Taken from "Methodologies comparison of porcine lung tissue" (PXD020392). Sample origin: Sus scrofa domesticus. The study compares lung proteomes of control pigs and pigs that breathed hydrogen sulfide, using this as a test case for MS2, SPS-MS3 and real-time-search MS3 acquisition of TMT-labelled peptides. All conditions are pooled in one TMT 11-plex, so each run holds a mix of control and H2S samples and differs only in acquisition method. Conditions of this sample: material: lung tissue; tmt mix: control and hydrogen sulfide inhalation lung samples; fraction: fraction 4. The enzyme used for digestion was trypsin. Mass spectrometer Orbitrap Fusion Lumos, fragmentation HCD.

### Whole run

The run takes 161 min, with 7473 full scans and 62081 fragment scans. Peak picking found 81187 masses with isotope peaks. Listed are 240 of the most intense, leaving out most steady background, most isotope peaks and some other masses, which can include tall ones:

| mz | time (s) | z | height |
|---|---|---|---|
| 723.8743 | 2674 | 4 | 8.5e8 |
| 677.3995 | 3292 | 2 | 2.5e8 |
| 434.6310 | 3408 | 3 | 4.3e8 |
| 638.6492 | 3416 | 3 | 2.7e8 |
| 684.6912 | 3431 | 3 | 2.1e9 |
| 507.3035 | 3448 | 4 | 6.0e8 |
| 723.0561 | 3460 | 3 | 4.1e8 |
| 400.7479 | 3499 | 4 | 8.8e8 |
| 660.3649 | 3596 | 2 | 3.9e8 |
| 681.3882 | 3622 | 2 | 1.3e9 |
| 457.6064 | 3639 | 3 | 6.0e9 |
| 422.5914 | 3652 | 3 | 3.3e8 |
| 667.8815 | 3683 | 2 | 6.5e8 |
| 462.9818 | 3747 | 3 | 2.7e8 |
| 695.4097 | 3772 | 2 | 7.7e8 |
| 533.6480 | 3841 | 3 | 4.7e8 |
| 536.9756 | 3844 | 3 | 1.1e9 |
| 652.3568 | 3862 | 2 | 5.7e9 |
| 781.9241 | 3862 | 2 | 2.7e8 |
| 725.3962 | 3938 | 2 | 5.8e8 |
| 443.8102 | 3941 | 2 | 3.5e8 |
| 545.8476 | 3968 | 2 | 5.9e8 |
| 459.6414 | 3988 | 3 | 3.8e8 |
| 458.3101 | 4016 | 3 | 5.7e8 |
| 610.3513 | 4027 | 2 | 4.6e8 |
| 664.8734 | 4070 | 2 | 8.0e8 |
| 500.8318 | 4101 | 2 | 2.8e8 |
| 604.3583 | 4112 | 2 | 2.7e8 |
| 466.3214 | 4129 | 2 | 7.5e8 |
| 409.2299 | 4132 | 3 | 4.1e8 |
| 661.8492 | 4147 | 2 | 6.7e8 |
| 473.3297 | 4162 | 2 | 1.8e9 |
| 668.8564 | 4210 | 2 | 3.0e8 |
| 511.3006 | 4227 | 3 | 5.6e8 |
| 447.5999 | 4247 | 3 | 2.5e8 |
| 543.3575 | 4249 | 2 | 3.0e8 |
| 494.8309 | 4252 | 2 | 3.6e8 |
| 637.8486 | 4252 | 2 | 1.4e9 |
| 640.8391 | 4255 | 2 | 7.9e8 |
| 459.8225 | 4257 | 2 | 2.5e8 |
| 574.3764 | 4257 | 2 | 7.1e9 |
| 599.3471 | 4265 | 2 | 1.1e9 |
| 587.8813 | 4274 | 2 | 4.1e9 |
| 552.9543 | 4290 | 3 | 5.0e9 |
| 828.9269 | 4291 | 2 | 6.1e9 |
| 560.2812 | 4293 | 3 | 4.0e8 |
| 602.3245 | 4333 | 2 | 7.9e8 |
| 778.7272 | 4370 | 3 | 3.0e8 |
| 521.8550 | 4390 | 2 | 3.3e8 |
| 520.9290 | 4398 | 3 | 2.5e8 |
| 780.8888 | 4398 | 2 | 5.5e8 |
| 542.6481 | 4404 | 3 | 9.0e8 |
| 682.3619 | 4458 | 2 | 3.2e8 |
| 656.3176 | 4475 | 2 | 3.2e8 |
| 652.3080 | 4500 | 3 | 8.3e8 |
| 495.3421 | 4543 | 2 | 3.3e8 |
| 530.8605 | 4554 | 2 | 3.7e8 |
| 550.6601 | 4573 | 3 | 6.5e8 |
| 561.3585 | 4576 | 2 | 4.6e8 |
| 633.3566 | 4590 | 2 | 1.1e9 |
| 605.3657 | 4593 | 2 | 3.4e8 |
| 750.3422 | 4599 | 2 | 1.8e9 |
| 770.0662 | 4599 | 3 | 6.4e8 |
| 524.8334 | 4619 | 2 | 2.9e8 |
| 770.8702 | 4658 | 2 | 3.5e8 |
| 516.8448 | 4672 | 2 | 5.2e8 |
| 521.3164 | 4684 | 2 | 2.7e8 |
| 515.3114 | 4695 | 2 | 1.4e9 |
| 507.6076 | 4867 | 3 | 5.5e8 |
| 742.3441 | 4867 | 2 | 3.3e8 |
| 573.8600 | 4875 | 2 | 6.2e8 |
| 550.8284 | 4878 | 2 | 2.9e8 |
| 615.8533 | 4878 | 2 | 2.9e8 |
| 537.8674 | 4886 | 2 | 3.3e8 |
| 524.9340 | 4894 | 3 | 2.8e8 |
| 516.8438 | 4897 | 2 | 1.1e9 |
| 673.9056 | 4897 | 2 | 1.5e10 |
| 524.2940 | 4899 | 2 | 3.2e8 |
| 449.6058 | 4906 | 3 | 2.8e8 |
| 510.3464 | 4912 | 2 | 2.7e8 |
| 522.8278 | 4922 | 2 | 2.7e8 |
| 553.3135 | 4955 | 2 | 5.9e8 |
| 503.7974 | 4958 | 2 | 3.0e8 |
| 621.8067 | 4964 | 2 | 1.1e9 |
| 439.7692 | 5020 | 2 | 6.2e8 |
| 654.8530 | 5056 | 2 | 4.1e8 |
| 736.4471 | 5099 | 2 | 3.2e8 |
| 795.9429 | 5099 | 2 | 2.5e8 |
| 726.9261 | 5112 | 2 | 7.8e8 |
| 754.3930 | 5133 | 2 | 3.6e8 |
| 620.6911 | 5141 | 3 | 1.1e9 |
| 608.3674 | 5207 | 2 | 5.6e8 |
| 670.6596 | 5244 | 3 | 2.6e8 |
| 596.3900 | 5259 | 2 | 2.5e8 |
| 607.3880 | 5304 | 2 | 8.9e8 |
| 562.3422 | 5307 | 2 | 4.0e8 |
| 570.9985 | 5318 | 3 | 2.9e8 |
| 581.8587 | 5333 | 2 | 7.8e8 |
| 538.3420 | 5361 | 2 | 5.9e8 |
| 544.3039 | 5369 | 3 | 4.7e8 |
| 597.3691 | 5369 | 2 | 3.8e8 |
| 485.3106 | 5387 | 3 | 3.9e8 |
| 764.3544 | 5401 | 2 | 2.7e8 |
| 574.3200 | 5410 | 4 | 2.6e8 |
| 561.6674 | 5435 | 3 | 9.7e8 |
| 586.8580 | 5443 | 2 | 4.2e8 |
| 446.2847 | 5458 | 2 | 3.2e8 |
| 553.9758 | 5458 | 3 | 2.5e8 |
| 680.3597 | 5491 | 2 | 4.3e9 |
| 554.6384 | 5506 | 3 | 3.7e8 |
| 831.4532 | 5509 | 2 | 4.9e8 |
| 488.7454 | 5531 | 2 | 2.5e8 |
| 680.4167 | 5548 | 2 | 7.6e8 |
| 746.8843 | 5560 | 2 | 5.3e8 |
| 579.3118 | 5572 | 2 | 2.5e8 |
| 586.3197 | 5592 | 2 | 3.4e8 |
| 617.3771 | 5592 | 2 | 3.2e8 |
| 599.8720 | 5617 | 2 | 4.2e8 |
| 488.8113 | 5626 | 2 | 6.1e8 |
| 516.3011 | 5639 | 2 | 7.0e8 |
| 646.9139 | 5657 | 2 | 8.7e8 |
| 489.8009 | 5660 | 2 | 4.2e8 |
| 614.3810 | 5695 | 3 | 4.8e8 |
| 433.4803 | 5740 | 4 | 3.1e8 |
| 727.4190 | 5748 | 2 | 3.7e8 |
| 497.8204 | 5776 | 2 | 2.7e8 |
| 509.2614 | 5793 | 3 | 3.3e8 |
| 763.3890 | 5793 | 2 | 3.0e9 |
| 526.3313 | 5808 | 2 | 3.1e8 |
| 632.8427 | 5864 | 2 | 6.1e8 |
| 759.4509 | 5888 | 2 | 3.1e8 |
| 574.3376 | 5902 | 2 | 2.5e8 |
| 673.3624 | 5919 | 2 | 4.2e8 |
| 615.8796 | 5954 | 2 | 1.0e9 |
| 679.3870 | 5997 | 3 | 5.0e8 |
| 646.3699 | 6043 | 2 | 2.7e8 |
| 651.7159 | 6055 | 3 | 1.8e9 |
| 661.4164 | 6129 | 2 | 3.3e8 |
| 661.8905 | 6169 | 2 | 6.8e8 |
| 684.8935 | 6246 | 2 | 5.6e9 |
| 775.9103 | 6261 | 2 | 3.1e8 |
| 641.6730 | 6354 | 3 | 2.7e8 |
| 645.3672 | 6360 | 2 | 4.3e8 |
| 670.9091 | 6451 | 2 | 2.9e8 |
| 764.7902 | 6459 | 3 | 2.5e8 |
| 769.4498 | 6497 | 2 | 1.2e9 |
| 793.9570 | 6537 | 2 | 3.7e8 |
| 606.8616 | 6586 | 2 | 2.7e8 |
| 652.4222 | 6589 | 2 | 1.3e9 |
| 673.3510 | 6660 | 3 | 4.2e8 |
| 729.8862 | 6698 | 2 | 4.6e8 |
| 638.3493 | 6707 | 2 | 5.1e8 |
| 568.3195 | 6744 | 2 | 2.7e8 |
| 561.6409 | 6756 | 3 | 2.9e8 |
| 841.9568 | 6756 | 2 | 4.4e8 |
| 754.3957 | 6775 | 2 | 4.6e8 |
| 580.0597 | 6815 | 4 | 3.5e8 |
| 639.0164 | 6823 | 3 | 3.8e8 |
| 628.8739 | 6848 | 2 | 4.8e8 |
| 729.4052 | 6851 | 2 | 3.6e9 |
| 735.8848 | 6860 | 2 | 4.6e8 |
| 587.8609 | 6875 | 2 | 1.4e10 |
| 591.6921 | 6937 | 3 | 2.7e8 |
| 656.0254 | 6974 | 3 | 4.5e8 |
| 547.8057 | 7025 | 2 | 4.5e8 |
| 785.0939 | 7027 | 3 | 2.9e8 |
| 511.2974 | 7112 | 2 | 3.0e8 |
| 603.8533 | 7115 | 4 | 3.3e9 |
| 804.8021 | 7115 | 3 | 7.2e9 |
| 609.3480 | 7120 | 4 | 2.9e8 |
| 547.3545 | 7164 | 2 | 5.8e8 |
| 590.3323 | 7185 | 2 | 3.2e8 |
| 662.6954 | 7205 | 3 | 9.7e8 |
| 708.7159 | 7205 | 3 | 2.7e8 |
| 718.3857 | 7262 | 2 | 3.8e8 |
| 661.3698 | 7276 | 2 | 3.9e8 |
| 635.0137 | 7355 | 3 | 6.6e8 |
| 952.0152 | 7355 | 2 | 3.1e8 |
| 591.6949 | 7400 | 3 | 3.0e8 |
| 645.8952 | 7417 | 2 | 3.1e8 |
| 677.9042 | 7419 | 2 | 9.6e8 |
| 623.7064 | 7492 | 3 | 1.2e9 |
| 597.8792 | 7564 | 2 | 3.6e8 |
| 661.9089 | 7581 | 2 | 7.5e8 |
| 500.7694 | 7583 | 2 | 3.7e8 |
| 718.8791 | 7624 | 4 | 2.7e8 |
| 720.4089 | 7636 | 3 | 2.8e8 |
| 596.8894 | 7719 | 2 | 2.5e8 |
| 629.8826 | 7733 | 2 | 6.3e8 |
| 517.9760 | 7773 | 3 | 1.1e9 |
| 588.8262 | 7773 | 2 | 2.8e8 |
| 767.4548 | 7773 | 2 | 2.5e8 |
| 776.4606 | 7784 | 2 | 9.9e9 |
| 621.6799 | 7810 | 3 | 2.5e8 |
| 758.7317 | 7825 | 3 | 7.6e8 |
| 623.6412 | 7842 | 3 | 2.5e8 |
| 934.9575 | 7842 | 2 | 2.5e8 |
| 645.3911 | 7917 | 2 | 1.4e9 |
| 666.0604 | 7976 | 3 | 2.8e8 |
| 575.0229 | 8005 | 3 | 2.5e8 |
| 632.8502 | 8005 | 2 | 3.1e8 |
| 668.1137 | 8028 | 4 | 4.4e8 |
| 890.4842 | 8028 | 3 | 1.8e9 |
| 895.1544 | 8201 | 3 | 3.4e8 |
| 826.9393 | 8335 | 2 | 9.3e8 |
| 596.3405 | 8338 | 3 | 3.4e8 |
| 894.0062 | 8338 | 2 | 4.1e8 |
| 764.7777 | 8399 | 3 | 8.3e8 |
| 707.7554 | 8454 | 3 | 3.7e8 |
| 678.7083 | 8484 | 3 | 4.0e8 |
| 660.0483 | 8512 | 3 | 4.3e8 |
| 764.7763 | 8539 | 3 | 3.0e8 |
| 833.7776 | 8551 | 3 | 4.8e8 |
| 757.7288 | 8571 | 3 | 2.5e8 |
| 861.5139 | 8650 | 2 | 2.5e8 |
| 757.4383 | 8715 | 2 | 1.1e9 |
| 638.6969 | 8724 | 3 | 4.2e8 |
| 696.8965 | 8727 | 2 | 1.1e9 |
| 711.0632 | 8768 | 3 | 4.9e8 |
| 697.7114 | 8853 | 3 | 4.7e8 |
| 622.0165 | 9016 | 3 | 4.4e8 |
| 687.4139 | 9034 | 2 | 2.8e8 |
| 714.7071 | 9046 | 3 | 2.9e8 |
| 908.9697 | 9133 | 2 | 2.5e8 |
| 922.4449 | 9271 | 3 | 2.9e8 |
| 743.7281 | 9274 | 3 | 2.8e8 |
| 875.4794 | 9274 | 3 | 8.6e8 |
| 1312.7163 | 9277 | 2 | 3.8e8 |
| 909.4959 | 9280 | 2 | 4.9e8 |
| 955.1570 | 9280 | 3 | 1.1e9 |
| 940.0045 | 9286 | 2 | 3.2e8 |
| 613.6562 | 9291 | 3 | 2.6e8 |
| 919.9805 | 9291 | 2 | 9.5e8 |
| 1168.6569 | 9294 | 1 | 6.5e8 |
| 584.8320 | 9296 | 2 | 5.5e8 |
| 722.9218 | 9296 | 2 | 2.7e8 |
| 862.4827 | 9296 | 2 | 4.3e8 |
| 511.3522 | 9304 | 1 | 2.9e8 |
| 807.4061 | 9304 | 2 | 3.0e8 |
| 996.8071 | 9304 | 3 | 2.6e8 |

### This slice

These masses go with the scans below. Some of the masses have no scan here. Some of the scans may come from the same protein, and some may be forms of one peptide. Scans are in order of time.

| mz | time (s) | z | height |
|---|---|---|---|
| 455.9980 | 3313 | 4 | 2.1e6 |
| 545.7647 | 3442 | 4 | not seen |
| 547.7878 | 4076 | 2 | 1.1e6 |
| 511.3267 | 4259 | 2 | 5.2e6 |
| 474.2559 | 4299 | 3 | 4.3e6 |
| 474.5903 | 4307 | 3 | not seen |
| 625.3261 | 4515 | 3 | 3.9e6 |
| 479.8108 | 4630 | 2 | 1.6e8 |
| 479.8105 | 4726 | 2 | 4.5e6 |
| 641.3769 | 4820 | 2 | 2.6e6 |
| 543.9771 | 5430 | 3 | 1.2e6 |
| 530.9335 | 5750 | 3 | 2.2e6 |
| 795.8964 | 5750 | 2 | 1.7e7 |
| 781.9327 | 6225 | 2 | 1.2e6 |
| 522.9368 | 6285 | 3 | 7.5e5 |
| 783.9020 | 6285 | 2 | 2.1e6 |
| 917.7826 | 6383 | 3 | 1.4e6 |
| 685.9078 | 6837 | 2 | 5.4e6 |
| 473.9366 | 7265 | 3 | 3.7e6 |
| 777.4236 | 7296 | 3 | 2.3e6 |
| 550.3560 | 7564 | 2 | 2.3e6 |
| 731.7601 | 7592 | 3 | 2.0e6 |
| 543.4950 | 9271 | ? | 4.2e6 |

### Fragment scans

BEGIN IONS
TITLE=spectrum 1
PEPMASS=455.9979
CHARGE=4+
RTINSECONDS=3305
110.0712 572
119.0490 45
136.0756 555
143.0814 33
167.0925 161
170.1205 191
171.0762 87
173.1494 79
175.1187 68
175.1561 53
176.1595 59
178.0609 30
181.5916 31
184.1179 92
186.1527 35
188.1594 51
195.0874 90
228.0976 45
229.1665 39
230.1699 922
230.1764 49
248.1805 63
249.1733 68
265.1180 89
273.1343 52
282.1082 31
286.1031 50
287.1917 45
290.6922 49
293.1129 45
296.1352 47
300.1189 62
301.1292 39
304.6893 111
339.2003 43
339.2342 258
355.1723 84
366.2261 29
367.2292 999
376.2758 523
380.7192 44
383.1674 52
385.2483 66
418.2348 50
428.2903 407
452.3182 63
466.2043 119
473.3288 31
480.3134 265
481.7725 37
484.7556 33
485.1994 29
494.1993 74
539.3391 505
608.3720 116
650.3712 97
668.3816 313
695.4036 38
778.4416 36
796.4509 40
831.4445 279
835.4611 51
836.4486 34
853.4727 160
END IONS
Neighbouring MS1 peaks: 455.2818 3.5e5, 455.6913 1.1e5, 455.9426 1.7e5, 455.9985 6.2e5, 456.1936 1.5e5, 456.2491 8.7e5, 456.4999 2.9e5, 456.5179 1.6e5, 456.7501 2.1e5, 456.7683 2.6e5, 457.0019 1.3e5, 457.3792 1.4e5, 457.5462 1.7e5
Fragment matches:
* 376.2758 = y1 +K(tmt)
* 539.3391 = y2 +Y
* 668.3816 = y3 +E
* 831.4445 = y4 +Y
* 484.7556 = y5++ +H
* 367.2292 = b1 +(tmt)-H
* 184.1179 = b1++
* 480.3134 = b2 +I
* 608.3720 = b3 +Q
* 304.6893 = b3++
* 695.4036 = b4 +S
* 796.4509 = b5 +T
* 853.4727 = b6 +G
* 650.3712 = y3-H2O
* 339.2003 = b4-H2O++
* 778.4416 = b5-H2O
* 835.4611 = b6-H2O
* 836.4486 = b6-NH3
* 418.2348 = b6-H2O++
* 339.2342 = a1
* 452.3182 = a2
* 167.0925 = internal-GH-CO
* 195.0874 = internal-GH
* 265.1180 = internal-YE-CO
* 273.1343 = internal-HY-CO
* 293.1129 = internal-YE
* 296.1352 = internal-TGH
* 301.1292 = internal-HY
* 383.1674 = internal-STGH
* 110.0712 = immonium H
* 136.0756 = immonium Y
* 230.1699 = tag ion
Top candidate: (tmt)-HIQSTGHYEYK(tmt) (confidence 99%)
From: Phosphatidylcholine transfer protein (A0A8D1I639)

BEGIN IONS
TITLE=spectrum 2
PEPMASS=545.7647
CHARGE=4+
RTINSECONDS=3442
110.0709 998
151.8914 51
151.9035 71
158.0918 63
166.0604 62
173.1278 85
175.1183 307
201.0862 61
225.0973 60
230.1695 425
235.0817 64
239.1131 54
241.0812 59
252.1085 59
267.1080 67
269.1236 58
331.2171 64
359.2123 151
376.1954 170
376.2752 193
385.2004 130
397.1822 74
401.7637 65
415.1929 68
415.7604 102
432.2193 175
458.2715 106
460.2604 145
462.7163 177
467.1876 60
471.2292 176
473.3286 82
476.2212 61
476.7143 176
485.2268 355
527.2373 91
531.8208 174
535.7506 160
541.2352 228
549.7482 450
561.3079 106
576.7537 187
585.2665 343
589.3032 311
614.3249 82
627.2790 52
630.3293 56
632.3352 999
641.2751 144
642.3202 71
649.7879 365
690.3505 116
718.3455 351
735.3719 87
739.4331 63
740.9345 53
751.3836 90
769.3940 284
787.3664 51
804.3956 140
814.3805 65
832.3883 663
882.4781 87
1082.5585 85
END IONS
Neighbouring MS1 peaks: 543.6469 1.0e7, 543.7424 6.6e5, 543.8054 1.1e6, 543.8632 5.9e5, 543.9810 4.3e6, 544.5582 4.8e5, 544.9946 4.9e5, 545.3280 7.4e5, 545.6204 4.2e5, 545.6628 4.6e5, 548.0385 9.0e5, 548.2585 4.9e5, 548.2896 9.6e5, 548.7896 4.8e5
Fragment matches:
* 175.1183 = y1 +R
* 432.2193 = y3 +QE
* 632.3352 = y5 +SL
* 769.3940 = y6 +H
* 385.2004 = y6++
* 882.4781 = y7 +I
* 1082.5585 = y9 +AE
* 359.2123 = b1 +(tmt)-E
* 460.2604 = b2 +T
* 589.3032 = b3 +E
* 718.3455 = b4 +E
* 832.3883 = b5 +N
* 485.2268 = b6++ +H
* 549.7482 = b7++ +E
* 585.2665 = b8++ +A
* 649.7879 = b9++ +E
* 158.0918 = y1-NH3
* 415.1929 = y3-NH3
* 614.3249 = y5-H2O
* 751.3836 = y6-H2O
* 376.1954 = y6-H2O++
* 787.3664 = y13-H2O++
* 814.3805 = b5-H2O
* 476.2212 = b6-H2O++
* 476.7143 = b6-NH3++
* 541.2352 = b7-NH3++
* 576.7537 = b8-NH3++
* 641.2751 = b9-NH3++
* 331.2171 = a1
* 561.3079 = a3
* 690.3505 = a4
* 804.3956 = a5
* 201.0862 = internal-EA
* 225.0973 = internal-HS
* 239.1131 = internal-HE-CO
* 252.1085 = internal-NH
* 267.1080 = internal-HE
* 467.1876 = internal-HEAE
* 110.0709 = immonium H
* 230.1695 = tag ion
Top candidate: (tmt)-ETEENHEAEIHSLQER (confidence 99%)
From: A-kinase anchoring protein 9 (AKAP9, A0A8D1C891)

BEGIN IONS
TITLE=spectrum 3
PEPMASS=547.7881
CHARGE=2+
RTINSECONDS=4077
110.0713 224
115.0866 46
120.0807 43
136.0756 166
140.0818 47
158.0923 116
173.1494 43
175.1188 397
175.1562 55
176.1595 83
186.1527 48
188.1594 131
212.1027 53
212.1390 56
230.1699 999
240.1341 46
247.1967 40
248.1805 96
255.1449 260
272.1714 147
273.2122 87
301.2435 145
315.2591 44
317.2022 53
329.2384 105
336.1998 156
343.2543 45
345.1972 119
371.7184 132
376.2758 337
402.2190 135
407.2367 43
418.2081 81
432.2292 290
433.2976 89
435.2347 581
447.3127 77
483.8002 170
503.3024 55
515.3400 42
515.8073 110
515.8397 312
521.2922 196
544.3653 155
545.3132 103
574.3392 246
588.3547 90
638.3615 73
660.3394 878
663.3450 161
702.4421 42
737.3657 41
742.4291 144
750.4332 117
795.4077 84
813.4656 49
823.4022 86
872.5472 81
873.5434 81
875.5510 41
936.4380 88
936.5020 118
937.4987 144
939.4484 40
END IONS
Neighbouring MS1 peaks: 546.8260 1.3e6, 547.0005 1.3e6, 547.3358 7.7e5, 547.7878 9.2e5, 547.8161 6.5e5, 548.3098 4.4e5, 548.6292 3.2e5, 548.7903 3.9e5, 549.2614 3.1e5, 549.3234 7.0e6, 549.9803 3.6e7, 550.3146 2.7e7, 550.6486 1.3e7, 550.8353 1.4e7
Fragment matches:
* 175.1188 = y1 +R
* 272.1714 = y2 +P
* 435.2347 = y3 +Y
* 663.3450 = y5 +LD
* 317.2022 = b1 +(tmt)-S
* 432.2292 = b2 +D
* 545.3132 = b3 +L
* 660.3394 = b4 +D
* 823.4022 = b5 +Y
* 158.0923 = y1-NH3
* 255.1449 = y2-NH3
* 418.2081 = y3-NH3
* 795.4077 = a5
* 136.0756 = immonium Y
* 230.1699 = tag ion
Top candidate: (tmt)-SDLDYPR (confidence 99%)
From: A-kinase anchoring protein 9 (AKAP9, A0A8D1C891)

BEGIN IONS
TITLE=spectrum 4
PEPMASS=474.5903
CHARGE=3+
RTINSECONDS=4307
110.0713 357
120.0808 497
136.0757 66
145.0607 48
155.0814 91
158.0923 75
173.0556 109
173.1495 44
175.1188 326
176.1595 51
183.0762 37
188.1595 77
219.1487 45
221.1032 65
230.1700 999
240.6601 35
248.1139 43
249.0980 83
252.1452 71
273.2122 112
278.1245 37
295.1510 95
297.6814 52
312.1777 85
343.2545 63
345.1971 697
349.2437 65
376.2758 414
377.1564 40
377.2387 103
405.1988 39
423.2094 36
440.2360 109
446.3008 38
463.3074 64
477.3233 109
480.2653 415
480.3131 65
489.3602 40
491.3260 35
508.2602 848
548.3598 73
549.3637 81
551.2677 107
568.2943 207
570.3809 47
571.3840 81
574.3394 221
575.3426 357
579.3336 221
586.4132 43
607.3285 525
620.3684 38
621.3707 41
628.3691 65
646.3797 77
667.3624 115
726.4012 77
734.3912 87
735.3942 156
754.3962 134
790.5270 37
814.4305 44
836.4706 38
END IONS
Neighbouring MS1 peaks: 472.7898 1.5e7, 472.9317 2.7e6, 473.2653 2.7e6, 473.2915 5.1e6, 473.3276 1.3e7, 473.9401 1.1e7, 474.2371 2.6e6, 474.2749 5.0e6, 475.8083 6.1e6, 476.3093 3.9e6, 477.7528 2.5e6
Fragment matches:
* 175.1188 = y1 +R
* 312.1777 = y2 +H
* 440.2360 = y3 +Q
* 568.2943 = y4 +Q
* 667.3624 = y5 +V
* 814.4305 = y6 +F
* 345.1971 = b1 +(tmt)-D
* 508.2602 = b2 +Y
* 607.3285 = b3 +V
* 754.3962 = b4 +F
* 158.0923 = y1-NH3
* 295.1510 = y2-NH3
* 423.2094 = y3-NH3
* 551.2677 = y4-NH3
* 480.2653 = a2
* 579.3336 = a3
* 726.4012 = a4
* 110.0713 = immonium H
* 120.0808 = immonium F
* 136.0757 = immonium Y
* 230.1700 = tag ion
Top candidate: (tmt)-DYVFVQQHR as its M+1 isotope (confidence 99%)
From: Phosphatidylcholine transfer protein (A0A8D1I639)

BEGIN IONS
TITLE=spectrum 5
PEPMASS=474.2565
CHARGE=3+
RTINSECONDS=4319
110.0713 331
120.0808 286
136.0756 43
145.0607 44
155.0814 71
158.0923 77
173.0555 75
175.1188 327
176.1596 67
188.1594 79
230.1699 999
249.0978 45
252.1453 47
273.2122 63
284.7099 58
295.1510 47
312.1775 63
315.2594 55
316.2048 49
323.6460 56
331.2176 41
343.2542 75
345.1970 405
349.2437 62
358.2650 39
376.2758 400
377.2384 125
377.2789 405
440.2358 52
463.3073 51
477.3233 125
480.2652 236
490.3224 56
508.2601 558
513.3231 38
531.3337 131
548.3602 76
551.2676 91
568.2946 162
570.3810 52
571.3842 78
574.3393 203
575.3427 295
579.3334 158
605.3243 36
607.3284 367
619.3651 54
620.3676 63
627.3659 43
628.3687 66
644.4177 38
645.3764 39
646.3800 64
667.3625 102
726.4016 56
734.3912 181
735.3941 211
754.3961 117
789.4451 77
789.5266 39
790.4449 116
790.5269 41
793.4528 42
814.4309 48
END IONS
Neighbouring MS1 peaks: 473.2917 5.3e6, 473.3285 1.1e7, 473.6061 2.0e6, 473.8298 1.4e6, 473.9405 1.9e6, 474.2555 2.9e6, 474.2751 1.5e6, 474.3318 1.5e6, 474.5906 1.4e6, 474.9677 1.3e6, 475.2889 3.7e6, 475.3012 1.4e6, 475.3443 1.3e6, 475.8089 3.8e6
Fragment matches:
* 175.1188 = y1 +R
* 312.1775 = y2 +H
* 440.2358 = y3 +Q
* 568.2946 = y4 +Q
* 667.3625 = y5 +V
* 814.4309 = y6 +F
* 345.1970 = b1 +(tmt)-D
* 508.2601 = b2 +Y
* 607.3284 = b3 +V
* 754.3961 = b4 +F
* 158.0923 = y1-NH3
* 295.1510 = y2-NH3
* 551.2676 = y4-NH3
* 480.2652 = a2
* 579.3334 = a3
* 726.4016 = a4
* 110.0713 = immonium H
* 120.0808 = immonium F
* 136.0756 = immonium Y
* 230.1699 = tag ion
Top candidate: (tmt)-DYVFVQQHR (confidence 99%)
From: Phosphatidylcholine transfer protein (A0A8D1I639)

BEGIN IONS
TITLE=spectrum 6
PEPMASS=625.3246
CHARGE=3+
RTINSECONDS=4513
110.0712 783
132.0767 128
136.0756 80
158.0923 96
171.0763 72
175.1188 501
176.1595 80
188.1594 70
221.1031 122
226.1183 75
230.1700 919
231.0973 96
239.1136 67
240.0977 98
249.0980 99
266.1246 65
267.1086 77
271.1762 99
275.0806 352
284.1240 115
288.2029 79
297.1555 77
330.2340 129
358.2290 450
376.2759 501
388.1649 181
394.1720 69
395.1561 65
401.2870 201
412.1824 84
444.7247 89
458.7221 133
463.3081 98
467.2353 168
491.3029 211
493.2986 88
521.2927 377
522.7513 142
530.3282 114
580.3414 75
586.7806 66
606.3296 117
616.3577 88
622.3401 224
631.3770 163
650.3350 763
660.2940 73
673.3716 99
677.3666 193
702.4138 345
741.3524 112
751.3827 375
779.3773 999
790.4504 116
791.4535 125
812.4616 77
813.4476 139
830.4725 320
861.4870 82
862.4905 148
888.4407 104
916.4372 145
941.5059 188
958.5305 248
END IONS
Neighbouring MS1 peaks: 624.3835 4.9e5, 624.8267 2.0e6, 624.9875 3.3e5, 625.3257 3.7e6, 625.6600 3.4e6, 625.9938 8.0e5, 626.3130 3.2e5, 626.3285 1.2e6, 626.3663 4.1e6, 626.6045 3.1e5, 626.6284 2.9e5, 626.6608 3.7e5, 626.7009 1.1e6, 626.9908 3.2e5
Fragment matches:
* 175.1188 = y1 +R
* 288.2029 = y2 +L
* 401.2870 = y3 +L
* 530.3282 = y4 +E
* 631.3770 = y5 +T
* 702.4138 = y6 +A
* 830.4725 = y7 +Q
* 958.5305 = y8 +Q
* 358.2290 = b1 +(tmt)-Q
* 521.2927 = b2 +Y
* 650.3350 = b3 +E
* 779.3773 = b4 +E
* 916.4372 = b5 +H
* 458.7221 = b5++
* 522.7513 = b6++ +Q
* 586.7806 = b7++ +Q
* 158.0923 = y1-NH3
* 271.1762 = y2-NH3
* 812.4616 = y7-H2O
* 813.4476 = y7-NH3
* 941.5059 = y8-NH3
* 330.2340 = a1
* 493.2986 = a2
* 622.3401 = a3
* 751.3827 = a4
* 888.4407 = a5
* 231.0973 = internal-TE
* 239.1136 = internal-EH-CO
* 249.0980 = internal-EH-H2O
* 266.1246 = internal-HQ
* 267.1086 = internal-EH
* 110.0712 = immonium H
* 136.0756 = immonium Y
* 230.1700 = tag ion
Top candidate: (tmt)-QYEEHQQATELLR (confidence 99%)
From: A-kinase anchoring protein 9 (AKAP9, A0A8D1C891)

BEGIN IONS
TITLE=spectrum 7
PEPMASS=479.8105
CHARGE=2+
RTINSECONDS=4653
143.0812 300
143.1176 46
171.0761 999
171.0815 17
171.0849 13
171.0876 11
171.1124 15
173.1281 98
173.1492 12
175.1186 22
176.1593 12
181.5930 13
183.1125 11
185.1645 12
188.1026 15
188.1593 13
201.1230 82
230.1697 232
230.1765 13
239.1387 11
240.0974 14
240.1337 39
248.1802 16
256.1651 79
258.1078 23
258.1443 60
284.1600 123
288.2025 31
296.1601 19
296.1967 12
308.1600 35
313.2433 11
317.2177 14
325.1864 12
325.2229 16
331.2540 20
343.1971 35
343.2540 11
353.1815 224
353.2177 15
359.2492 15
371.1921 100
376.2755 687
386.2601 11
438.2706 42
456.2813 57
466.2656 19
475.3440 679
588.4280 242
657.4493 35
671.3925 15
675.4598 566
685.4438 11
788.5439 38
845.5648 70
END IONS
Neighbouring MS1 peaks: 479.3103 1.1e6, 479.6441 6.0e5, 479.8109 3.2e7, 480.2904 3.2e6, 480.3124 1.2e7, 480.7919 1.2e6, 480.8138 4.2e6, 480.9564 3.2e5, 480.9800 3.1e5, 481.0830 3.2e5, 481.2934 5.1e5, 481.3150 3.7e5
Fragment matches:
* 376.2755 = y1 +K(tmt)
* 475.3440 = y2 +V
* 588.4280 = y3 +L
* 675.4598 = y4 +S
* 845.5648 = y6 +VA
* 284.1600 = b3 +(ac)-AVA
* 371.1921 = b4 +S
* 359.2492 = y1-NH3
* 657.4493 = y4-H2O
* 353.1815 = b4-H2O
* 466.2656 = b5-H2O
* 256.1651 = a3
* 343.1971 = a4
* 143.1176 = internal-VA-CO
* 171.1124 = internal-VA
* 173.1281 = internal-SL-CO
* 183.1125 = internal-SL-H2O
* 201.1230 = internal-SL
* 240.1337 = internal-VAS-H2O
* 258.1443 = internal-VAS
* 230.1697 = tag ion
Top candidate: (ac)-AVASLVK(tmt) (confidence 45%) / (ac)-AVASVLK(tmt) (confidence 30%) / other (confidence 25%)

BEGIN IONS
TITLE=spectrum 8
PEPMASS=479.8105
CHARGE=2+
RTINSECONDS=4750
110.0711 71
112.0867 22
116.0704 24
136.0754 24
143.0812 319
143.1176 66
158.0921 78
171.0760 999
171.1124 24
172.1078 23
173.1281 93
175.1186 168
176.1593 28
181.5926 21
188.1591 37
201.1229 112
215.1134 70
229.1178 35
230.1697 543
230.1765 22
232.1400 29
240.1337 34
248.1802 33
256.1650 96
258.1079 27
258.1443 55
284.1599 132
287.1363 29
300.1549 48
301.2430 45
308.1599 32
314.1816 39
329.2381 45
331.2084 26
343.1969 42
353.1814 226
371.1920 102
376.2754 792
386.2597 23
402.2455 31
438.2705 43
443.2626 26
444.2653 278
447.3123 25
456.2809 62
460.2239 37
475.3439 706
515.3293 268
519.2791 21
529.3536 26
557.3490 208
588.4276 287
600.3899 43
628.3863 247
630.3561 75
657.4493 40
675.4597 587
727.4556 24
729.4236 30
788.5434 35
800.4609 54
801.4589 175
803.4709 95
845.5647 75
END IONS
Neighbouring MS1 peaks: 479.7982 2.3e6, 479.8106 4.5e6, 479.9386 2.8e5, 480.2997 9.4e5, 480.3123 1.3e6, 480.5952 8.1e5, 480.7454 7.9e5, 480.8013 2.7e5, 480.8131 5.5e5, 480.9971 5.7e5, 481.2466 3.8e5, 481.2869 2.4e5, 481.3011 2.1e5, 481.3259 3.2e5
Fragment matches:
* 376.2754 = y1 +K(tmt)
* 588.4276 = y3 +VL
* 675.4597 = y4 +S
* 845.5647 = y6 +VA
* 284.1599 = b3 +(ac)-AVA
* 371.1920 = b4 +S
* 657.4493 = y4-H2O
* 353.1814 = b4-H2O
* 256.1650 = a3
* 343.1969 = a4
* 240.1337 = internal-VAS-H2O
* 258.1443 = internal-VAS
* 230.1697 = tag ion
Top candidate: (ac)-AVASVLK(tmt) (confidence 85%) / (ac)-AVASLVK(tmt) (confidence 10%)
From: Serine/threonine-protein kinase 35 (A0A480YXI8)

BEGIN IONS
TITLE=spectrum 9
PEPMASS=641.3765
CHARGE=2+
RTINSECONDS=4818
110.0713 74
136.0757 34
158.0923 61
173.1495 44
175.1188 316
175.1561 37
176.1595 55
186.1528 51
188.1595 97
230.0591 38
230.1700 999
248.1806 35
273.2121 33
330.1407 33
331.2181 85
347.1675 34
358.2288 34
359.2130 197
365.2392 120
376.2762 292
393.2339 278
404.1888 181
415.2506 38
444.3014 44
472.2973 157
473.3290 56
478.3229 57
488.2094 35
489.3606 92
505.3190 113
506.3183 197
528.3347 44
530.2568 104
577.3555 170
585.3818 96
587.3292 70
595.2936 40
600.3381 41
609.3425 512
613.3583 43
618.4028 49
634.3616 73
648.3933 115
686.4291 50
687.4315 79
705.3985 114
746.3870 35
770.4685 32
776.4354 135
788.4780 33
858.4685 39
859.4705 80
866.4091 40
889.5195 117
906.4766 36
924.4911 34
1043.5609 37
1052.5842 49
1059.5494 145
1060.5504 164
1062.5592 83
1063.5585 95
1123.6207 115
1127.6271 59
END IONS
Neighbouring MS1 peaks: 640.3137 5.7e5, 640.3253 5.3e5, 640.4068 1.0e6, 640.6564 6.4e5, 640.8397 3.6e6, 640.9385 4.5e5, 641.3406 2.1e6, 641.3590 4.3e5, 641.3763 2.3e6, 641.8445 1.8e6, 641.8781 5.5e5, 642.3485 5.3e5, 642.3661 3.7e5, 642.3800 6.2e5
Fragment matches:
* 376.2762 = y1 +K(tmt)
* 505.3190 = y2 +E
* 634.3616 = y3 +E
* 705.3985 = y4 +A
* 776.4354 = y5 +A
* 889.5195 = y6 +L
* 393.2339 = b1 +(tmt)-Y
* 506.3183 = b2 +L
* 577.3555 = b3 +A
* 648.3933 = b4 +A
* 906.4766 = b6 +EE
* 365.2392 = a1
* 478.3229 = a2
* 136.0757 = immonium Y
* 230.1700 = tag ion
Top candidate: (tmt)-YLAAEEK(tmt) (confidence 99%)
From: Centrosomal protein of 120 kDa (CEP120, A0A0B8RT39)

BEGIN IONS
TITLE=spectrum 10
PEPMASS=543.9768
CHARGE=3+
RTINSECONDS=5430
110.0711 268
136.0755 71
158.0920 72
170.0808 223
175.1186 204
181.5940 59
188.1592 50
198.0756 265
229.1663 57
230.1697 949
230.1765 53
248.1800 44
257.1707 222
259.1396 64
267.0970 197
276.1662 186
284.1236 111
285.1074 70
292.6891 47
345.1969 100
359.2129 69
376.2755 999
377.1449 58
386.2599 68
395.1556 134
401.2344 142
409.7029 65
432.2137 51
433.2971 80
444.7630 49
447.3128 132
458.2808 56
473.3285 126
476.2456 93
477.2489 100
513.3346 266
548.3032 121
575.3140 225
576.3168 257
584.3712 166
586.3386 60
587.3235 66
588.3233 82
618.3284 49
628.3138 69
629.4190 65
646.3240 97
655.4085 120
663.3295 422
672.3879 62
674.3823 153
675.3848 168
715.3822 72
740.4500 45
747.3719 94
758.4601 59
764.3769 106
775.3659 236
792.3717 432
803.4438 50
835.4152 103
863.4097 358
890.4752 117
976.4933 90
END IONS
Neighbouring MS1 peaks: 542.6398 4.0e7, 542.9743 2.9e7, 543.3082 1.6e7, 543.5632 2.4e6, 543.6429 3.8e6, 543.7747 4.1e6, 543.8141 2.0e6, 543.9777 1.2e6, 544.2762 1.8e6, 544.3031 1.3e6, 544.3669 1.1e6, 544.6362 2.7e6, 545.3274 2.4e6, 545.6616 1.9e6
Fragment matches:
* 376.2755 = y1 +K(tmt)
* 513.3346 = y2 +H
* 257.1707 = y2++
* 345.1969 = b1 +(tmt)-D
* 458.2808 = b2 +L
* 587.3235 = b3 +E
* 110.0711 = immonium H
* 230.1697 = tag ion
Top candidate: (tmt)-DLELTRC(cam)HK(tmt) (confidence 40%) / other (confidence 60%)
From: A-kinase anchoring protein 9 (AKAP9, A0A8D1C891), if the peptide is right
Likely also present: (tmt)-GNFDEALAAHK(tmt), 3+, precursor 544.30. Ions: b2 401.2344, b3 548.3032, y3 584.3712, y4 655.4085, b4 663.3295, b5 792.3717, b6 863.4097, b7 976.4933

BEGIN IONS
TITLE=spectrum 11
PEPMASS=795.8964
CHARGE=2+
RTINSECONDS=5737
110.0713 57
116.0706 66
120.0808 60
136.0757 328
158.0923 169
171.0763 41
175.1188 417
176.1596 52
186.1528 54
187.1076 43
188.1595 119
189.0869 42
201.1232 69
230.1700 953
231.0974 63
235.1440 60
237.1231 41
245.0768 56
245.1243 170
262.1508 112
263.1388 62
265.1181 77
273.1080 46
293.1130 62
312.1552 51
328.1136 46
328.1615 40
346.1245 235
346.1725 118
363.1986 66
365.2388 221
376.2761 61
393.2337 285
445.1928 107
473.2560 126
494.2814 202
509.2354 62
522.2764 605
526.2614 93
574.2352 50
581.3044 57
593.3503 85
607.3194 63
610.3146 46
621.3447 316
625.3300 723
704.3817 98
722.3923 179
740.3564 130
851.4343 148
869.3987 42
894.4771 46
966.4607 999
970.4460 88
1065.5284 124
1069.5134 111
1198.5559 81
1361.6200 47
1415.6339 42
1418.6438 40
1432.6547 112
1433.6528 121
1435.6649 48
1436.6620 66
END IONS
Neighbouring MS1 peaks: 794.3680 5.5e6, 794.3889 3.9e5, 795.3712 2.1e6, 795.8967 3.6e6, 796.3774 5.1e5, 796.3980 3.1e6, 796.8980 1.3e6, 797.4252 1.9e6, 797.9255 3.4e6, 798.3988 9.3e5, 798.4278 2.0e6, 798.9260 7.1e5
Fragment matches:
* 175.1188 = y1 +R
* 262.1508 = y2 +S
* 363.1986 = y3 +T
* 526.2614 = y4 +Y
* 625.3300 = y5 +V
* 740.3564 = y6 +D
* 869.3987 = y7 +E
* 970.4460 = y8 +T
* 1069.5134 = y9 +V
* 1198.5559 = y10 +E
* 393.2337 = b1 +(tmt)-Y
* 522.2764 = b2 +E
* 621.3447 = b3 +V
* 722.3923 = b4 +T
* 851.4343 = b5 +E
* 966.4607 = b6 +D
* 1065.5284 = b7 +V
* 158.0923 = y1-NH3
* 245.1243 = y2-NH3
* 346.1725 = y3-NH3
* 509.2354 = y4-NH3
* 607.3194 = y5-H2O
* 704.3817 = b4-H2O
* 365.2388 = a1
* 494.2814 = a2
* 593.3503 = a3
* 171.0763 = internal-TS-H2O
* 189.0869 = internal-TS
* 201.1232 = internal-VT
* 231.0974 = internal-TE
* 235.1440 = internal-VY-CO
* 237.1231 = internal-YT-CO
* 245.0768 = internal-ED
* 263.1388 = internal-VY
* 265.1181 = internal-YT
* 328.1136 = internal-TED-H2O
* 346.1245 = internal-TED
* 445.1928 = internal-VTED
* 136.0757 = immonium Y
* 230.1700 = tag ion
Top candidate: (tmt)-YEVTEDVYTSR (confidence 99%)
From: DCC-interacting protein 13-alpha (APPL1, A0A0B8RTX3)

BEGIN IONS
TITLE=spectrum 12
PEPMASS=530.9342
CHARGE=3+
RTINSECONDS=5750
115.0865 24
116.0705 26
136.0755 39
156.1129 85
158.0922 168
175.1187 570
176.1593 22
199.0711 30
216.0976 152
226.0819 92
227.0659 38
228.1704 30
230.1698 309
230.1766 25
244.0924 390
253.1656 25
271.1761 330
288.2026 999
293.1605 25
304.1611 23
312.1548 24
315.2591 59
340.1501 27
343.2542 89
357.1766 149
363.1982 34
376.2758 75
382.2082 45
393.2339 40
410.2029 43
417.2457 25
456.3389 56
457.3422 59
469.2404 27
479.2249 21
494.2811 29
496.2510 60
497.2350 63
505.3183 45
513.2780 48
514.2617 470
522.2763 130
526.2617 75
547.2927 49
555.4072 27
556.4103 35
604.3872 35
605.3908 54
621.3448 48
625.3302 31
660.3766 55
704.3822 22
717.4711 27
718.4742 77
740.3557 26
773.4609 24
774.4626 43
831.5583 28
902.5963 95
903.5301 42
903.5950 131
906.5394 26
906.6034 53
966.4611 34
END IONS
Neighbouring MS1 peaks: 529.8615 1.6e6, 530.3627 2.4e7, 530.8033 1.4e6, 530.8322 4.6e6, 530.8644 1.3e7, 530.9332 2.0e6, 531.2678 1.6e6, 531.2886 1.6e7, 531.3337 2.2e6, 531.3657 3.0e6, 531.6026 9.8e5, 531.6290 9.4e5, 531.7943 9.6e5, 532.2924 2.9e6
Same neutral mass as scan 11, at another charge and at about the same time. Shared peaks include scan 11's b2, b3, b6, y1, y3, y4, y5 and y6.
Fragment matches:
* 175.1187 = y1 +R
* 363.1982 = y3 +TS
* 526.2617 = y4 +Y
* 625.3302 = y5 +V
* 740.3557 = y6 +D
* 357.1766 = y9+++ +VTE
* 393.2339 = b1 +(tmt)-Y
* 522.2763 = b2 +E
* 621.3448 = b3 +V
* 966.4611 = b6 +TED
* 158.0922 = y1-NH3
* 304.1611 = y5-H2O++
* 704.3822 = b4-H2O
* 494.2811 = a2
* 136.0755 = immonium Y
* 230.1698 = tag ion
Top candidate: (tmt)-YEVTEDVYTSR (confidence 99%)
From: DCC-interacting protein 13-alpha (APPL1, A0A0B8RTX3)

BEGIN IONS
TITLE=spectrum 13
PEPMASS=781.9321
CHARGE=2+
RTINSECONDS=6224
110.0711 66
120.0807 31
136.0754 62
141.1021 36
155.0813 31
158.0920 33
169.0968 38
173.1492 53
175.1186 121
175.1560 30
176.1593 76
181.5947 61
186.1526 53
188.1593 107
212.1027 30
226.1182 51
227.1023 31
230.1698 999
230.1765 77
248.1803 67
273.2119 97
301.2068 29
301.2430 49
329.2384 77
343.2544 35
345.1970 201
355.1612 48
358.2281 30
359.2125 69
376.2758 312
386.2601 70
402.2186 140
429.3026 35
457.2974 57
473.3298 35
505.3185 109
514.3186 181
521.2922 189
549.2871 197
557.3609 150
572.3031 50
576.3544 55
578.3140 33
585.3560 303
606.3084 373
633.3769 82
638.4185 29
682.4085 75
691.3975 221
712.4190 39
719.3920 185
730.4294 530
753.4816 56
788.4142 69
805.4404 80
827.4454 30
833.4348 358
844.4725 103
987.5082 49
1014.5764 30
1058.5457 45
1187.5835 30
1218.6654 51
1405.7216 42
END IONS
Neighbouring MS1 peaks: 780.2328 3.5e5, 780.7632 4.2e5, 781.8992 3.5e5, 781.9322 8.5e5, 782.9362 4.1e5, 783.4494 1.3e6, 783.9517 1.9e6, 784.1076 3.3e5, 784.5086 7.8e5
Fragment matches:
* 376.2758 = y1 +K(tmt)
* 505.3185 = y2 +E
* 576.3544 = y3 +A
* 633.3769 = y4 +G
* 730.4294 = y5 +P
* 844.4725 = y6 +N
* 1014.5764 = y8 +GL
* 1218.6654 = y10 +GF
* 345.1970 = b1 +(tmt)-D
* 402.2186 = b2 +G
* 549.2871 = b3 +F
* 606.3084 = b4 +G
* 719.3920 = b5 +L
* 833.4348 = b6 +N
* 987.5082 = b8 +PG
* 1058.5457 = b9 +A
* 1187.5835 = b10 +E
* 712.4190 = y5-H2O
* 827.4454 = y6-NH3
* 521.2922 = a3
* 578.3140 = a4
* 691.3975 = a5
* 805.4404 = a6
* 155.0813 = internal-PG
* 212.1027 = internal-NP
* 226.1182 = internal-PGA
* 355.1612 = internal-PGAE
* 120.0807 = immonium F
* 230.1698 = tag ion
Top candidate: (tmt)-DGFGLNPGAEK(tmt) (confidence 99%)
From: A-kinase anchoring protein 9 (AKAP9, A0A8D1C891)

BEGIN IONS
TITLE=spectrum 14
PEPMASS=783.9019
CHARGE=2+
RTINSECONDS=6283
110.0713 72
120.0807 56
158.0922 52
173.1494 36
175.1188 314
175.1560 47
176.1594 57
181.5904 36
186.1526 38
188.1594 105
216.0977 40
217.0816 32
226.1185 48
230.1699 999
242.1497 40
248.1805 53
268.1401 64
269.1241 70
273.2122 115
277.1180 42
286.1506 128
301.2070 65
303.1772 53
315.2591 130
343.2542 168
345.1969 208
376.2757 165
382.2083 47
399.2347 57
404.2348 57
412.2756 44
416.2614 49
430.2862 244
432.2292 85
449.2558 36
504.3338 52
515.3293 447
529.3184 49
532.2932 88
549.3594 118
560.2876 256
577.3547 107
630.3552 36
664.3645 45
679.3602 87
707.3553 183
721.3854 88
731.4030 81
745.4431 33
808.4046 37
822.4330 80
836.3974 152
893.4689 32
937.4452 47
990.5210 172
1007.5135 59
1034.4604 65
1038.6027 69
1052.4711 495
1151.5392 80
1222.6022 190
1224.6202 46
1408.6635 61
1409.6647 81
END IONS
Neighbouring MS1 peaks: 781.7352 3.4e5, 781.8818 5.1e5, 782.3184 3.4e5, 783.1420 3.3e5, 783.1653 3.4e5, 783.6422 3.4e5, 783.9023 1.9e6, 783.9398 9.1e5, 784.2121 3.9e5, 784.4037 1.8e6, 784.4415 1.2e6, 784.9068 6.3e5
Fragment matches:
* 175.1188 = y1 +R
* 303.1772 = y2 +Q
* 416.2614 = y3 +L
* 515.3293 = y4 +V
* 630.3552 = y5 +D
* 731.4030 = y6 +T
* 1007.5135 = y8 +FE
* 1222.6022 = y10 +SQ
* 345.1969 = b1 +(tmt)-D
* 432.2292 = b2 +S
* 560.2876 = b3 +Q
* 707.3553 = b4 +F
* 836.3974 = b5 +E
* 937.4452 = b6 +T
* 1052.4711 = b7 +D
* 1151.5392 = b8 +V
* 158.0922 = y1-NH3
* 286.1506 = y2-NH3
* 399.2347 = y3-NH3
* 1034.4604 = b7-H2O
* 404.2348 = a2
* 532.2932 = a3
* 679.3602 = a4
* 808.4046 = a5
* 216.0977 = internal-SQ
* 217.0816 = internal-TD
* 242.1497 = internal-LQ
* 277.1180 = internal-FE
* 120.0807 = immonium F
* 230.1699 = tag ion
Top candidate: (tmt)-DSQFETDVLQR (confidence 99%)
From: A-kinase anchoring protein 9 (AKAP9, A0A8D1C891)

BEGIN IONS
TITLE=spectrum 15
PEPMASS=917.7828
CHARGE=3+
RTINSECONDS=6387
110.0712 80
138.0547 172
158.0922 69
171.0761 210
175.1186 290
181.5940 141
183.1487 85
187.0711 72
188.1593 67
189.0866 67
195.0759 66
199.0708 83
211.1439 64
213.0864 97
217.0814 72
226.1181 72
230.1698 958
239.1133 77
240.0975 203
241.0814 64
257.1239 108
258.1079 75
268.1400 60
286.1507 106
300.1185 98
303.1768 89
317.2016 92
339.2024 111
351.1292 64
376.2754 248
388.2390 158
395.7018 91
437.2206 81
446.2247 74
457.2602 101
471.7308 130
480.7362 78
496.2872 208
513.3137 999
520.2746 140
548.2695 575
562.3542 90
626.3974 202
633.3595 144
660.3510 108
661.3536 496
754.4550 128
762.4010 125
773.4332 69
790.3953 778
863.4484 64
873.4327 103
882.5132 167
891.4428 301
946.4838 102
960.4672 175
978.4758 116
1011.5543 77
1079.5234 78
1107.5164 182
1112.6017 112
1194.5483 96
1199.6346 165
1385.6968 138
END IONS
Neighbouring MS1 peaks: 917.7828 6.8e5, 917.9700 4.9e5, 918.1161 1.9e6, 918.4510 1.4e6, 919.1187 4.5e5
Fragment matches:
* 175.1186 = y1 +R
* 303.1768 = y2 +Q
* 513.3137 = y4 +PL
* 626.3974 = y5 +L
* 754.4550 = y6 +Q
* 882.5132 = y7 +Q
* 1011.5543 = y8 +E
* 1112.6017 = y9 +T
* 1199.6346 = y10 +S
* 1385.6968 = y12 +GE
* 317.2016 = b1 +(tmt)-S
* 388.2390 = b2 +A
* 548.2695 = b3 +C(cam)
* 661.3536 = b4 +L
* 790.3953 = b5 +E
* 891.4428 = b6 +T
* 978.4758 = b7 +S
* 1107.5164 = b8 +E
* 1194.5483 = b9 +S
* 158.0922 = y1-NH3
* 286.1507 = y2-NH3
* 496.2872 = y4-NH3
* 873.4327 = b6-H2O
* 960.4672 = b7-H2O
* 520.2746 = a3
* 633.3595 = a4
* 762.4010 = a5
* 863.4484 = a6
* 1079.5234 = a8
* 171.0761 = internal-TS-H2O
* 183.1487 = internal-LP-CO
* 187.0711 = internal-GE
* 189.0866 = internal-TS
* 199.0708 = internal-SE-H2O
* 211.1439 = internal-LP
* 217.0814 = internal-SE
* 240.0975 = internal-EQ-H2O
* 257.1239 = internal-QQ
* 258.1079 = internal-EQ
* 339.2024 = internal-QLP
* 230.1698 = tag ion
Top candidate: (tmt)-SAC(cam)LETSESTAGESTEQQLPLQR (confidence 99%)
From: AT-hook containing transcription factor 1 (AHCTF1, A0A5G2R3A1)

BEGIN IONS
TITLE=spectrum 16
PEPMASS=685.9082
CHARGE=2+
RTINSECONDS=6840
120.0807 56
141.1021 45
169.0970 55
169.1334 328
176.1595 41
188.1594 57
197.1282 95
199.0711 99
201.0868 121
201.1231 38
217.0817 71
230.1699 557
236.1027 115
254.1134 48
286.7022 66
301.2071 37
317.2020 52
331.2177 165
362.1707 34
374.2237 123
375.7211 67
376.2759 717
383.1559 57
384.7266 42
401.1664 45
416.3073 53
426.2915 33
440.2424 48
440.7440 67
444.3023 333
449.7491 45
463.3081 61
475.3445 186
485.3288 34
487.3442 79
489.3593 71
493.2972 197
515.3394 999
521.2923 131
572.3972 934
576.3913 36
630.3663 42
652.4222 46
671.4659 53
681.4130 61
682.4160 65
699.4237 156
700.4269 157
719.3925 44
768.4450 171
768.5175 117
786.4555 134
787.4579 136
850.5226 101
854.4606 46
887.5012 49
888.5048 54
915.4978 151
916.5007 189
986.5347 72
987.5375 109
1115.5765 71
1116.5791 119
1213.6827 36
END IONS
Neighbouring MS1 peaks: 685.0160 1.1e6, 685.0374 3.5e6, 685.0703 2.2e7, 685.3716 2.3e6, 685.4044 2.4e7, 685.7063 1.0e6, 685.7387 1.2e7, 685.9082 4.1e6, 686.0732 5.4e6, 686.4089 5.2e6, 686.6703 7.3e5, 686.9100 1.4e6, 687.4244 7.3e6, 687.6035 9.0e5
Fragment matches:
* 376.2759 = y1 +K(tmt)
* 489.3593 = y2 +L
* 652.4222 = y3 +Y
* 850.5226 = y5 +PT
* 317.2020 = b1 +(tmt)-S
* 374.2237 = b2 +G
* 521.2923 = b3 +F
* 719.3925 = b5 +PT
* 493.2972 = a3
* 120.0807 = immonium F
* 230.1699 = tag ion
Top candidate: (tmt)-SGFPTYLK(tmt) (confidence 99%)
From: Phosphatidylcholine transfer protein (A0A8D1I639)
Likely also present: (tmt)-TLAPSSEAEVAPVPVK(tmt), 3+, precursor 685.07. Ions: b2 444.3023, y2 475.3445, b3 515.3394, y3 572.3972, y4 671.4659, b5 699.4237, y5 768.5175, b6 786.4555, b7 915.4978, b8 986.5347, b9 1115.5765

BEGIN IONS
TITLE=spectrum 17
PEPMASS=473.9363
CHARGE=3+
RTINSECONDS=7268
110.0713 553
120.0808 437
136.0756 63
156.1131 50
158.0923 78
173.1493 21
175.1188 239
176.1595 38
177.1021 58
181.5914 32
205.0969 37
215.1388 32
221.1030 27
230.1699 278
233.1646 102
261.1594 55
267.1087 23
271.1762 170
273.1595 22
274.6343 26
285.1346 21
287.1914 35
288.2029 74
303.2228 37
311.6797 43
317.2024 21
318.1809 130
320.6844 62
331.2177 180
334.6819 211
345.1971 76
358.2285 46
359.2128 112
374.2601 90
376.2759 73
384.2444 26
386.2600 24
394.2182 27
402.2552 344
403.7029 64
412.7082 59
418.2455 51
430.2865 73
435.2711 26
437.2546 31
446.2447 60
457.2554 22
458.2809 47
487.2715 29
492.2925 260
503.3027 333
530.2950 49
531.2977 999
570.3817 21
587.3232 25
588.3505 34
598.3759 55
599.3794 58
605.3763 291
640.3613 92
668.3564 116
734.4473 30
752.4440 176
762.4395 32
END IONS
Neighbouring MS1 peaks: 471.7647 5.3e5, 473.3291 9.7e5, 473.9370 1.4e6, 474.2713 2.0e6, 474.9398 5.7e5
Fragment matches:
* 175.1188 = y1 +R
* 288.2029 = y2 +L
* 435.2711 = y3 +F
* 492.2925 = y4 +G
* 605.3763 = y5 +L
* 752.4440 = y6 +F
* 331.2177 = b1 +(tmt)-T
* 402.2552 = b2 +A
* 531.2977 = b3 +E
* 668.3564 = b4 +H
* 334.6819 = b4++
* 158.0923 = y1-NH3
* 271.1762 = y2-NH3
* 418.2455 = y3-NH3
* 588.3505 = y5-NH3
* 384.2444 = b2-H2O
* 303.2228 = a1
* 374.2601 = a2
* 503.3027 = a3
* 640.3613 = a4
* 177.1021 = internal-GF-CO
* 205.0969 = internal-GF
* 233.1646 = internal-FL-CO
* 261.1594 = internal-FL
* 267.1087 = internal-EH
* 285.1346 = internal-HF
* 318.1809 = internal-FLG
* 110.0713 = immonium H
* 120.0808 = immonium F
* 230.1699 = tag ion
Top candidate: (tmt)-TAEHFLGFLR (confidence 99%)
From: General transcription and DNA repair factor IIH helicase subunit XPD (ERCC2, A0A8D1QC34)

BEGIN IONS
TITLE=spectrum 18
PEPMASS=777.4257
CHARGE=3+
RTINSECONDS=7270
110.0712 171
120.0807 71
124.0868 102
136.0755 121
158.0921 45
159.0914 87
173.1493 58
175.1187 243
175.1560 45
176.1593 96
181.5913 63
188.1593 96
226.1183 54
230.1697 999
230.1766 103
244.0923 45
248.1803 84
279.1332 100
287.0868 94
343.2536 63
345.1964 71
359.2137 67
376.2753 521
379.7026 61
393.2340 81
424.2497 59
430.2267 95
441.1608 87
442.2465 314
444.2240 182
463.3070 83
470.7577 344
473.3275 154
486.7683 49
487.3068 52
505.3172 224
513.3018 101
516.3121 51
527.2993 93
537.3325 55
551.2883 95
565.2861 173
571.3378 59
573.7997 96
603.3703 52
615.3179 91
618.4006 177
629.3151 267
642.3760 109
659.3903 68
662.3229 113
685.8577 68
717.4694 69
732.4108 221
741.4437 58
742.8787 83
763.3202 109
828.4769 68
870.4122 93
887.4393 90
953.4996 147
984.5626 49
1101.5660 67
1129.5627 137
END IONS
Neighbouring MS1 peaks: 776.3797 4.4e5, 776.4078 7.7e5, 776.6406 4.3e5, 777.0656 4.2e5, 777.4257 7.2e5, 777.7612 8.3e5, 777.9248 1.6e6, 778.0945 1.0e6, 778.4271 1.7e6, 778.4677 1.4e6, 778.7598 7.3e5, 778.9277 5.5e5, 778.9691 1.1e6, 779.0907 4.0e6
Fragment matches:
* 376.2753 = y1 +K(tmt)
* 505.3172 = y2 +E
* 618.4006 = y3 +I
* 717.4694 = y4 +V
* 379.7026 = b4++
* 887.4393 = b5 +E
* 444.2240 = b5++
* 1129.5627 = b7 +IE
* 565.2861 = b7++
* 629.3151 = b8++ +Q
* 685.8577 = b9++ +L
* 742.8787 = b10++ +N
* 487.3068 = y2-H2O
* 870.4122 = b5-NH3
* 1101.5660 = a7
* 230.1697 = tag ion
Top candidate: (tmt)-NREEEIEQLNEVIEK(tmt) (confidence 99%)
From: A-kinase anchoring protein 9 (AKAP9, A0A8D1C891)

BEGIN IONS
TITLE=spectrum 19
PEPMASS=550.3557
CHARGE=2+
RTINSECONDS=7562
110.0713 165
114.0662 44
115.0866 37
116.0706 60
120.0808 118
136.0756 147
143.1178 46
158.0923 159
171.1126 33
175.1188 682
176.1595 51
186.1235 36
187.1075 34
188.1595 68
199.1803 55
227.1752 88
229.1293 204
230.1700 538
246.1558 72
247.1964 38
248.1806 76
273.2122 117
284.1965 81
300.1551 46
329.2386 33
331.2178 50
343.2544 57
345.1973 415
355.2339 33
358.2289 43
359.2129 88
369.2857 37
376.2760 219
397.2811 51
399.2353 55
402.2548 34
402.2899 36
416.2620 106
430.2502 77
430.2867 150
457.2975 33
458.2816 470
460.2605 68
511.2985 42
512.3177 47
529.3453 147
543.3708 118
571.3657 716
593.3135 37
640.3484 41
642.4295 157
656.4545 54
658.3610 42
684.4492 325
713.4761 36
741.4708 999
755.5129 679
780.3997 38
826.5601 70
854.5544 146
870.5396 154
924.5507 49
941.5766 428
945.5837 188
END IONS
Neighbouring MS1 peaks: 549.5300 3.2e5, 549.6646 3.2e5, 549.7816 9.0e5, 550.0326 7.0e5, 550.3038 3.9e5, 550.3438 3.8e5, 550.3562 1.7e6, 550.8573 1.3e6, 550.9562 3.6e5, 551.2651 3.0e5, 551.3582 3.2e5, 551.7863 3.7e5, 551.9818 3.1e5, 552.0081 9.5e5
Fragment matches:
* 175.1188 = y1 +R
* 246.1558 = y2 +A
* 416.2620 = y4 +GI
* 529.3453 = y5 +L
* 642.4295 = y6 +L
* 755.5129 = y7 +L
* 345.1973 = b1 +(tmt)-D
* 458.2816 = b2 +L
* 571.3657 = b3 +L
* 684.4492 = b4 +L
* 741.4708 = b5 +G
* 854.5544 = b6 +I
* 158.0923 = y1-NH3
* 229.1293 = y2-NH3
* 399.2353 = y4-NH3
* 512.3177 = y5-NH3
* 430.2867 = a2
* 543.3708 = a3
* 656.4545 = a4
* 713.4761 = a5
* 826.5601 = a6
* 143.1178 = internal-LG-CO
* 171.1126 = internal-LG
* 199.1803 = internal-LL-CO
* 227.1752 = internal-LL
* 284.1965 = internal-LLG
* 355.2339 = internal-LGIA
* 397.2811 = internal-LLLG
* 230.1700 = tag ion
Top candidate: (tmt)-DLLLGIAR (confidence 99%)
From: Centrosomal protein of 120 kDa (CEP120, A0A0B8RT39)

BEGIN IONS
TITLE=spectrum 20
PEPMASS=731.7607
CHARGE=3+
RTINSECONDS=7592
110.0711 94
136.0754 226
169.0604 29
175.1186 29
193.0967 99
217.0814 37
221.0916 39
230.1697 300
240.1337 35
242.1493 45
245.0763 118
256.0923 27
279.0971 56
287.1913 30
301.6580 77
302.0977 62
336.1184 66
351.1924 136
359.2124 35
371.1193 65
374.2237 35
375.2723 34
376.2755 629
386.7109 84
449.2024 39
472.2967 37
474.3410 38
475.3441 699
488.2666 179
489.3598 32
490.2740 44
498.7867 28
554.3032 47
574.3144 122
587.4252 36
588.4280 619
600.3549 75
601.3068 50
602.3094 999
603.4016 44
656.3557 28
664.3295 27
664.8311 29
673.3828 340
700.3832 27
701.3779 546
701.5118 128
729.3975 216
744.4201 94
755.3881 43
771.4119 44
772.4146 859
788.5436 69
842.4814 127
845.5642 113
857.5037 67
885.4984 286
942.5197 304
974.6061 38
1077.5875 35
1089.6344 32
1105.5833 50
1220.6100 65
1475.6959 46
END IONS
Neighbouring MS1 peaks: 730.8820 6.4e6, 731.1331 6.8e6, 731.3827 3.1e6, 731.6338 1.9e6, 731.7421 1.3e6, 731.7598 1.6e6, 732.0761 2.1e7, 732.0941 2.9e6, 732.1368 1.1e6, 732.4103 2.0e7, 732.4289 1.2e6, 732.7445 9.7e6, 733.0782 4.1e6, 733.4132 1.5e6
Fragment matches:
* 376.2755 = y1 +K(tmt)
* 489.3598 = y2 +I
* 603.4016 = y3 +N
* 359.2124 = b1 +(tmt)-E
* 472.2967 = b2 +L
* 600.3549 = b3 +Q
* 729.3975 = b4 +E
* 842.4814 = b5 +I
* 490.2740 = b6++ +H
* 554.3032 = b7++ +Q
* 110.0711 = immonium H
* 230.1697 = tag ion
Top candidate: (tmt)-ELQEIHQLELQNIK(tmt) (confidence 99%)
From: A-kinase anchoring protein 9 (AKAP9, A0A8D1C891)

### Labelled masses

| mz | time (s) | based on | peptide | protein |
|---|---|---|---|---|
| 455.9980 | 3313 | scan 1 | (tmt)-HIQSTGHYEYK(tmt) | Phosphatidylcholine transfer protein (A0A8D1I639) |
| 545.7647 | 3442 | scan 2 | (tmt)-ETEENHEAEIHSLQER | AKAP9 |
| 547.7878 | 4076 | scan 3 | (tmt)-SDLDYPR | AKAP9 |
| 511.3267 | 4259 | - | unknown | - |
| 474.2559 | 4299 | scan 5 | (tmt)-DYVFVQQHR | Phosphatidylcholine transfer protein (A0A8D1I639) |
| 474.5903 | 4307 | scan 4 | (tmt)-DYVFVQQHR as its M+1 isotope | Phosphatidylcholine transfer protein (A0A8D1I639) |
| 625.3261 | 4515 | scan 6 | (tmt)-QYEEHQQATELLR | AKAP9 |
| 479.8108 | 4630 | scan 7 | (ac)-AVASLVK(tmt) (only a guess) | - |
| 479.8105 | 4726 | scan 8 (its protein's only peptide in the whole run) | (ac)-AVASVLK(tmt) | Serine/threonine-protein kinase 35 (A0A480YXI8) (rests on one peptide) |
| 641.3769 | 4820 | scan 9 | (tmt)-YLAAEEK(tmt) | CEP120 |
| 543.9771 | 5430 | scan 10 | (tmt)-DLELTRC(cam)HK(tmt) (only a guess) | AKAP9, if the peptide is right |
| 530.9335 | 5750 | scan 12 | (tmt)-YEVTEDVYTSR | APPL1 |
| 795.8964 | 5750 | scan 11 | (tmt)-YEVTEDVYTSR | APPL1 |
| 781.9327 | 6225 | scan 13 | (tmt)-DGFGLNPGAEK(tmt) | AKAP9 |
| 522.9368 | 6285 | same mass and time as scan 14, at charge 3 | (tmt)-DSQFETDVLQR | AKAP9 |
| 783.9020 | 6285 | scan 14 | (tmt)-DSQFETDVLQR | AKAP9 |
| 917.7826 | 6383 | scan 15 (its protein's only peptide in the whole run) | (tmt)-SAC(cam)LETSESTAGESTEQQLPLQR | AHCTF1 (rests on one peptide) |
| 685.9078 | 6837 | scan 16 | (tmt)-SGFPTYLK(tmt) | Phosphatidylcholine transfer protein (A0A8D1I639) |
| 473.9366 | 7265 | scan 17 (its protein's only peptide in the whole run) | (tmt)-TAEHFLGFLR | ERCC2 (rests on one peptide) |
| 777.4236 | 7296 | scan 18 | (tmt)-NREEEIEQLNEVIEK(tmt) | AKAP9 |
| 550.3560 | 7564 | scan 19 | (tmt)-DLLLGIAR | CEP120 |
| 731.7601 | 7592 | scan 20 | (tmt)-ELQEIHQLELQNIK(tmt) | AKAP9 |
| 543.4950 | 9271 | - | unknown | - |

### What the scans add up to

- Scans 1, 4, 5 and 16: 3 peptides of Phosphatidylcholine transfer protein (A0A8D1I639). These scans cover residues 46-56, 114-122 and 195-202 of its 215 residues.
- Scans 2, 3, 6, 13, 14, 18 and 20: 7 peptides of A-kinase anchoring protein 9 (AKAP9, A0A8D1C891). These scans cover residues 409-419, 1155-1168, 1348-1363, 1590-1602, 2368-2382, 3822-3832 and 3858-3864 of its 3929 residues. Scan 10 may belong here too.
- Scans 9 and 19: 2 peptides of Centrosomal protein of 120 kDa (CEP120, A0A0B8RT39). These scans cover residues 543-550 and 884-890 of its 986 residues.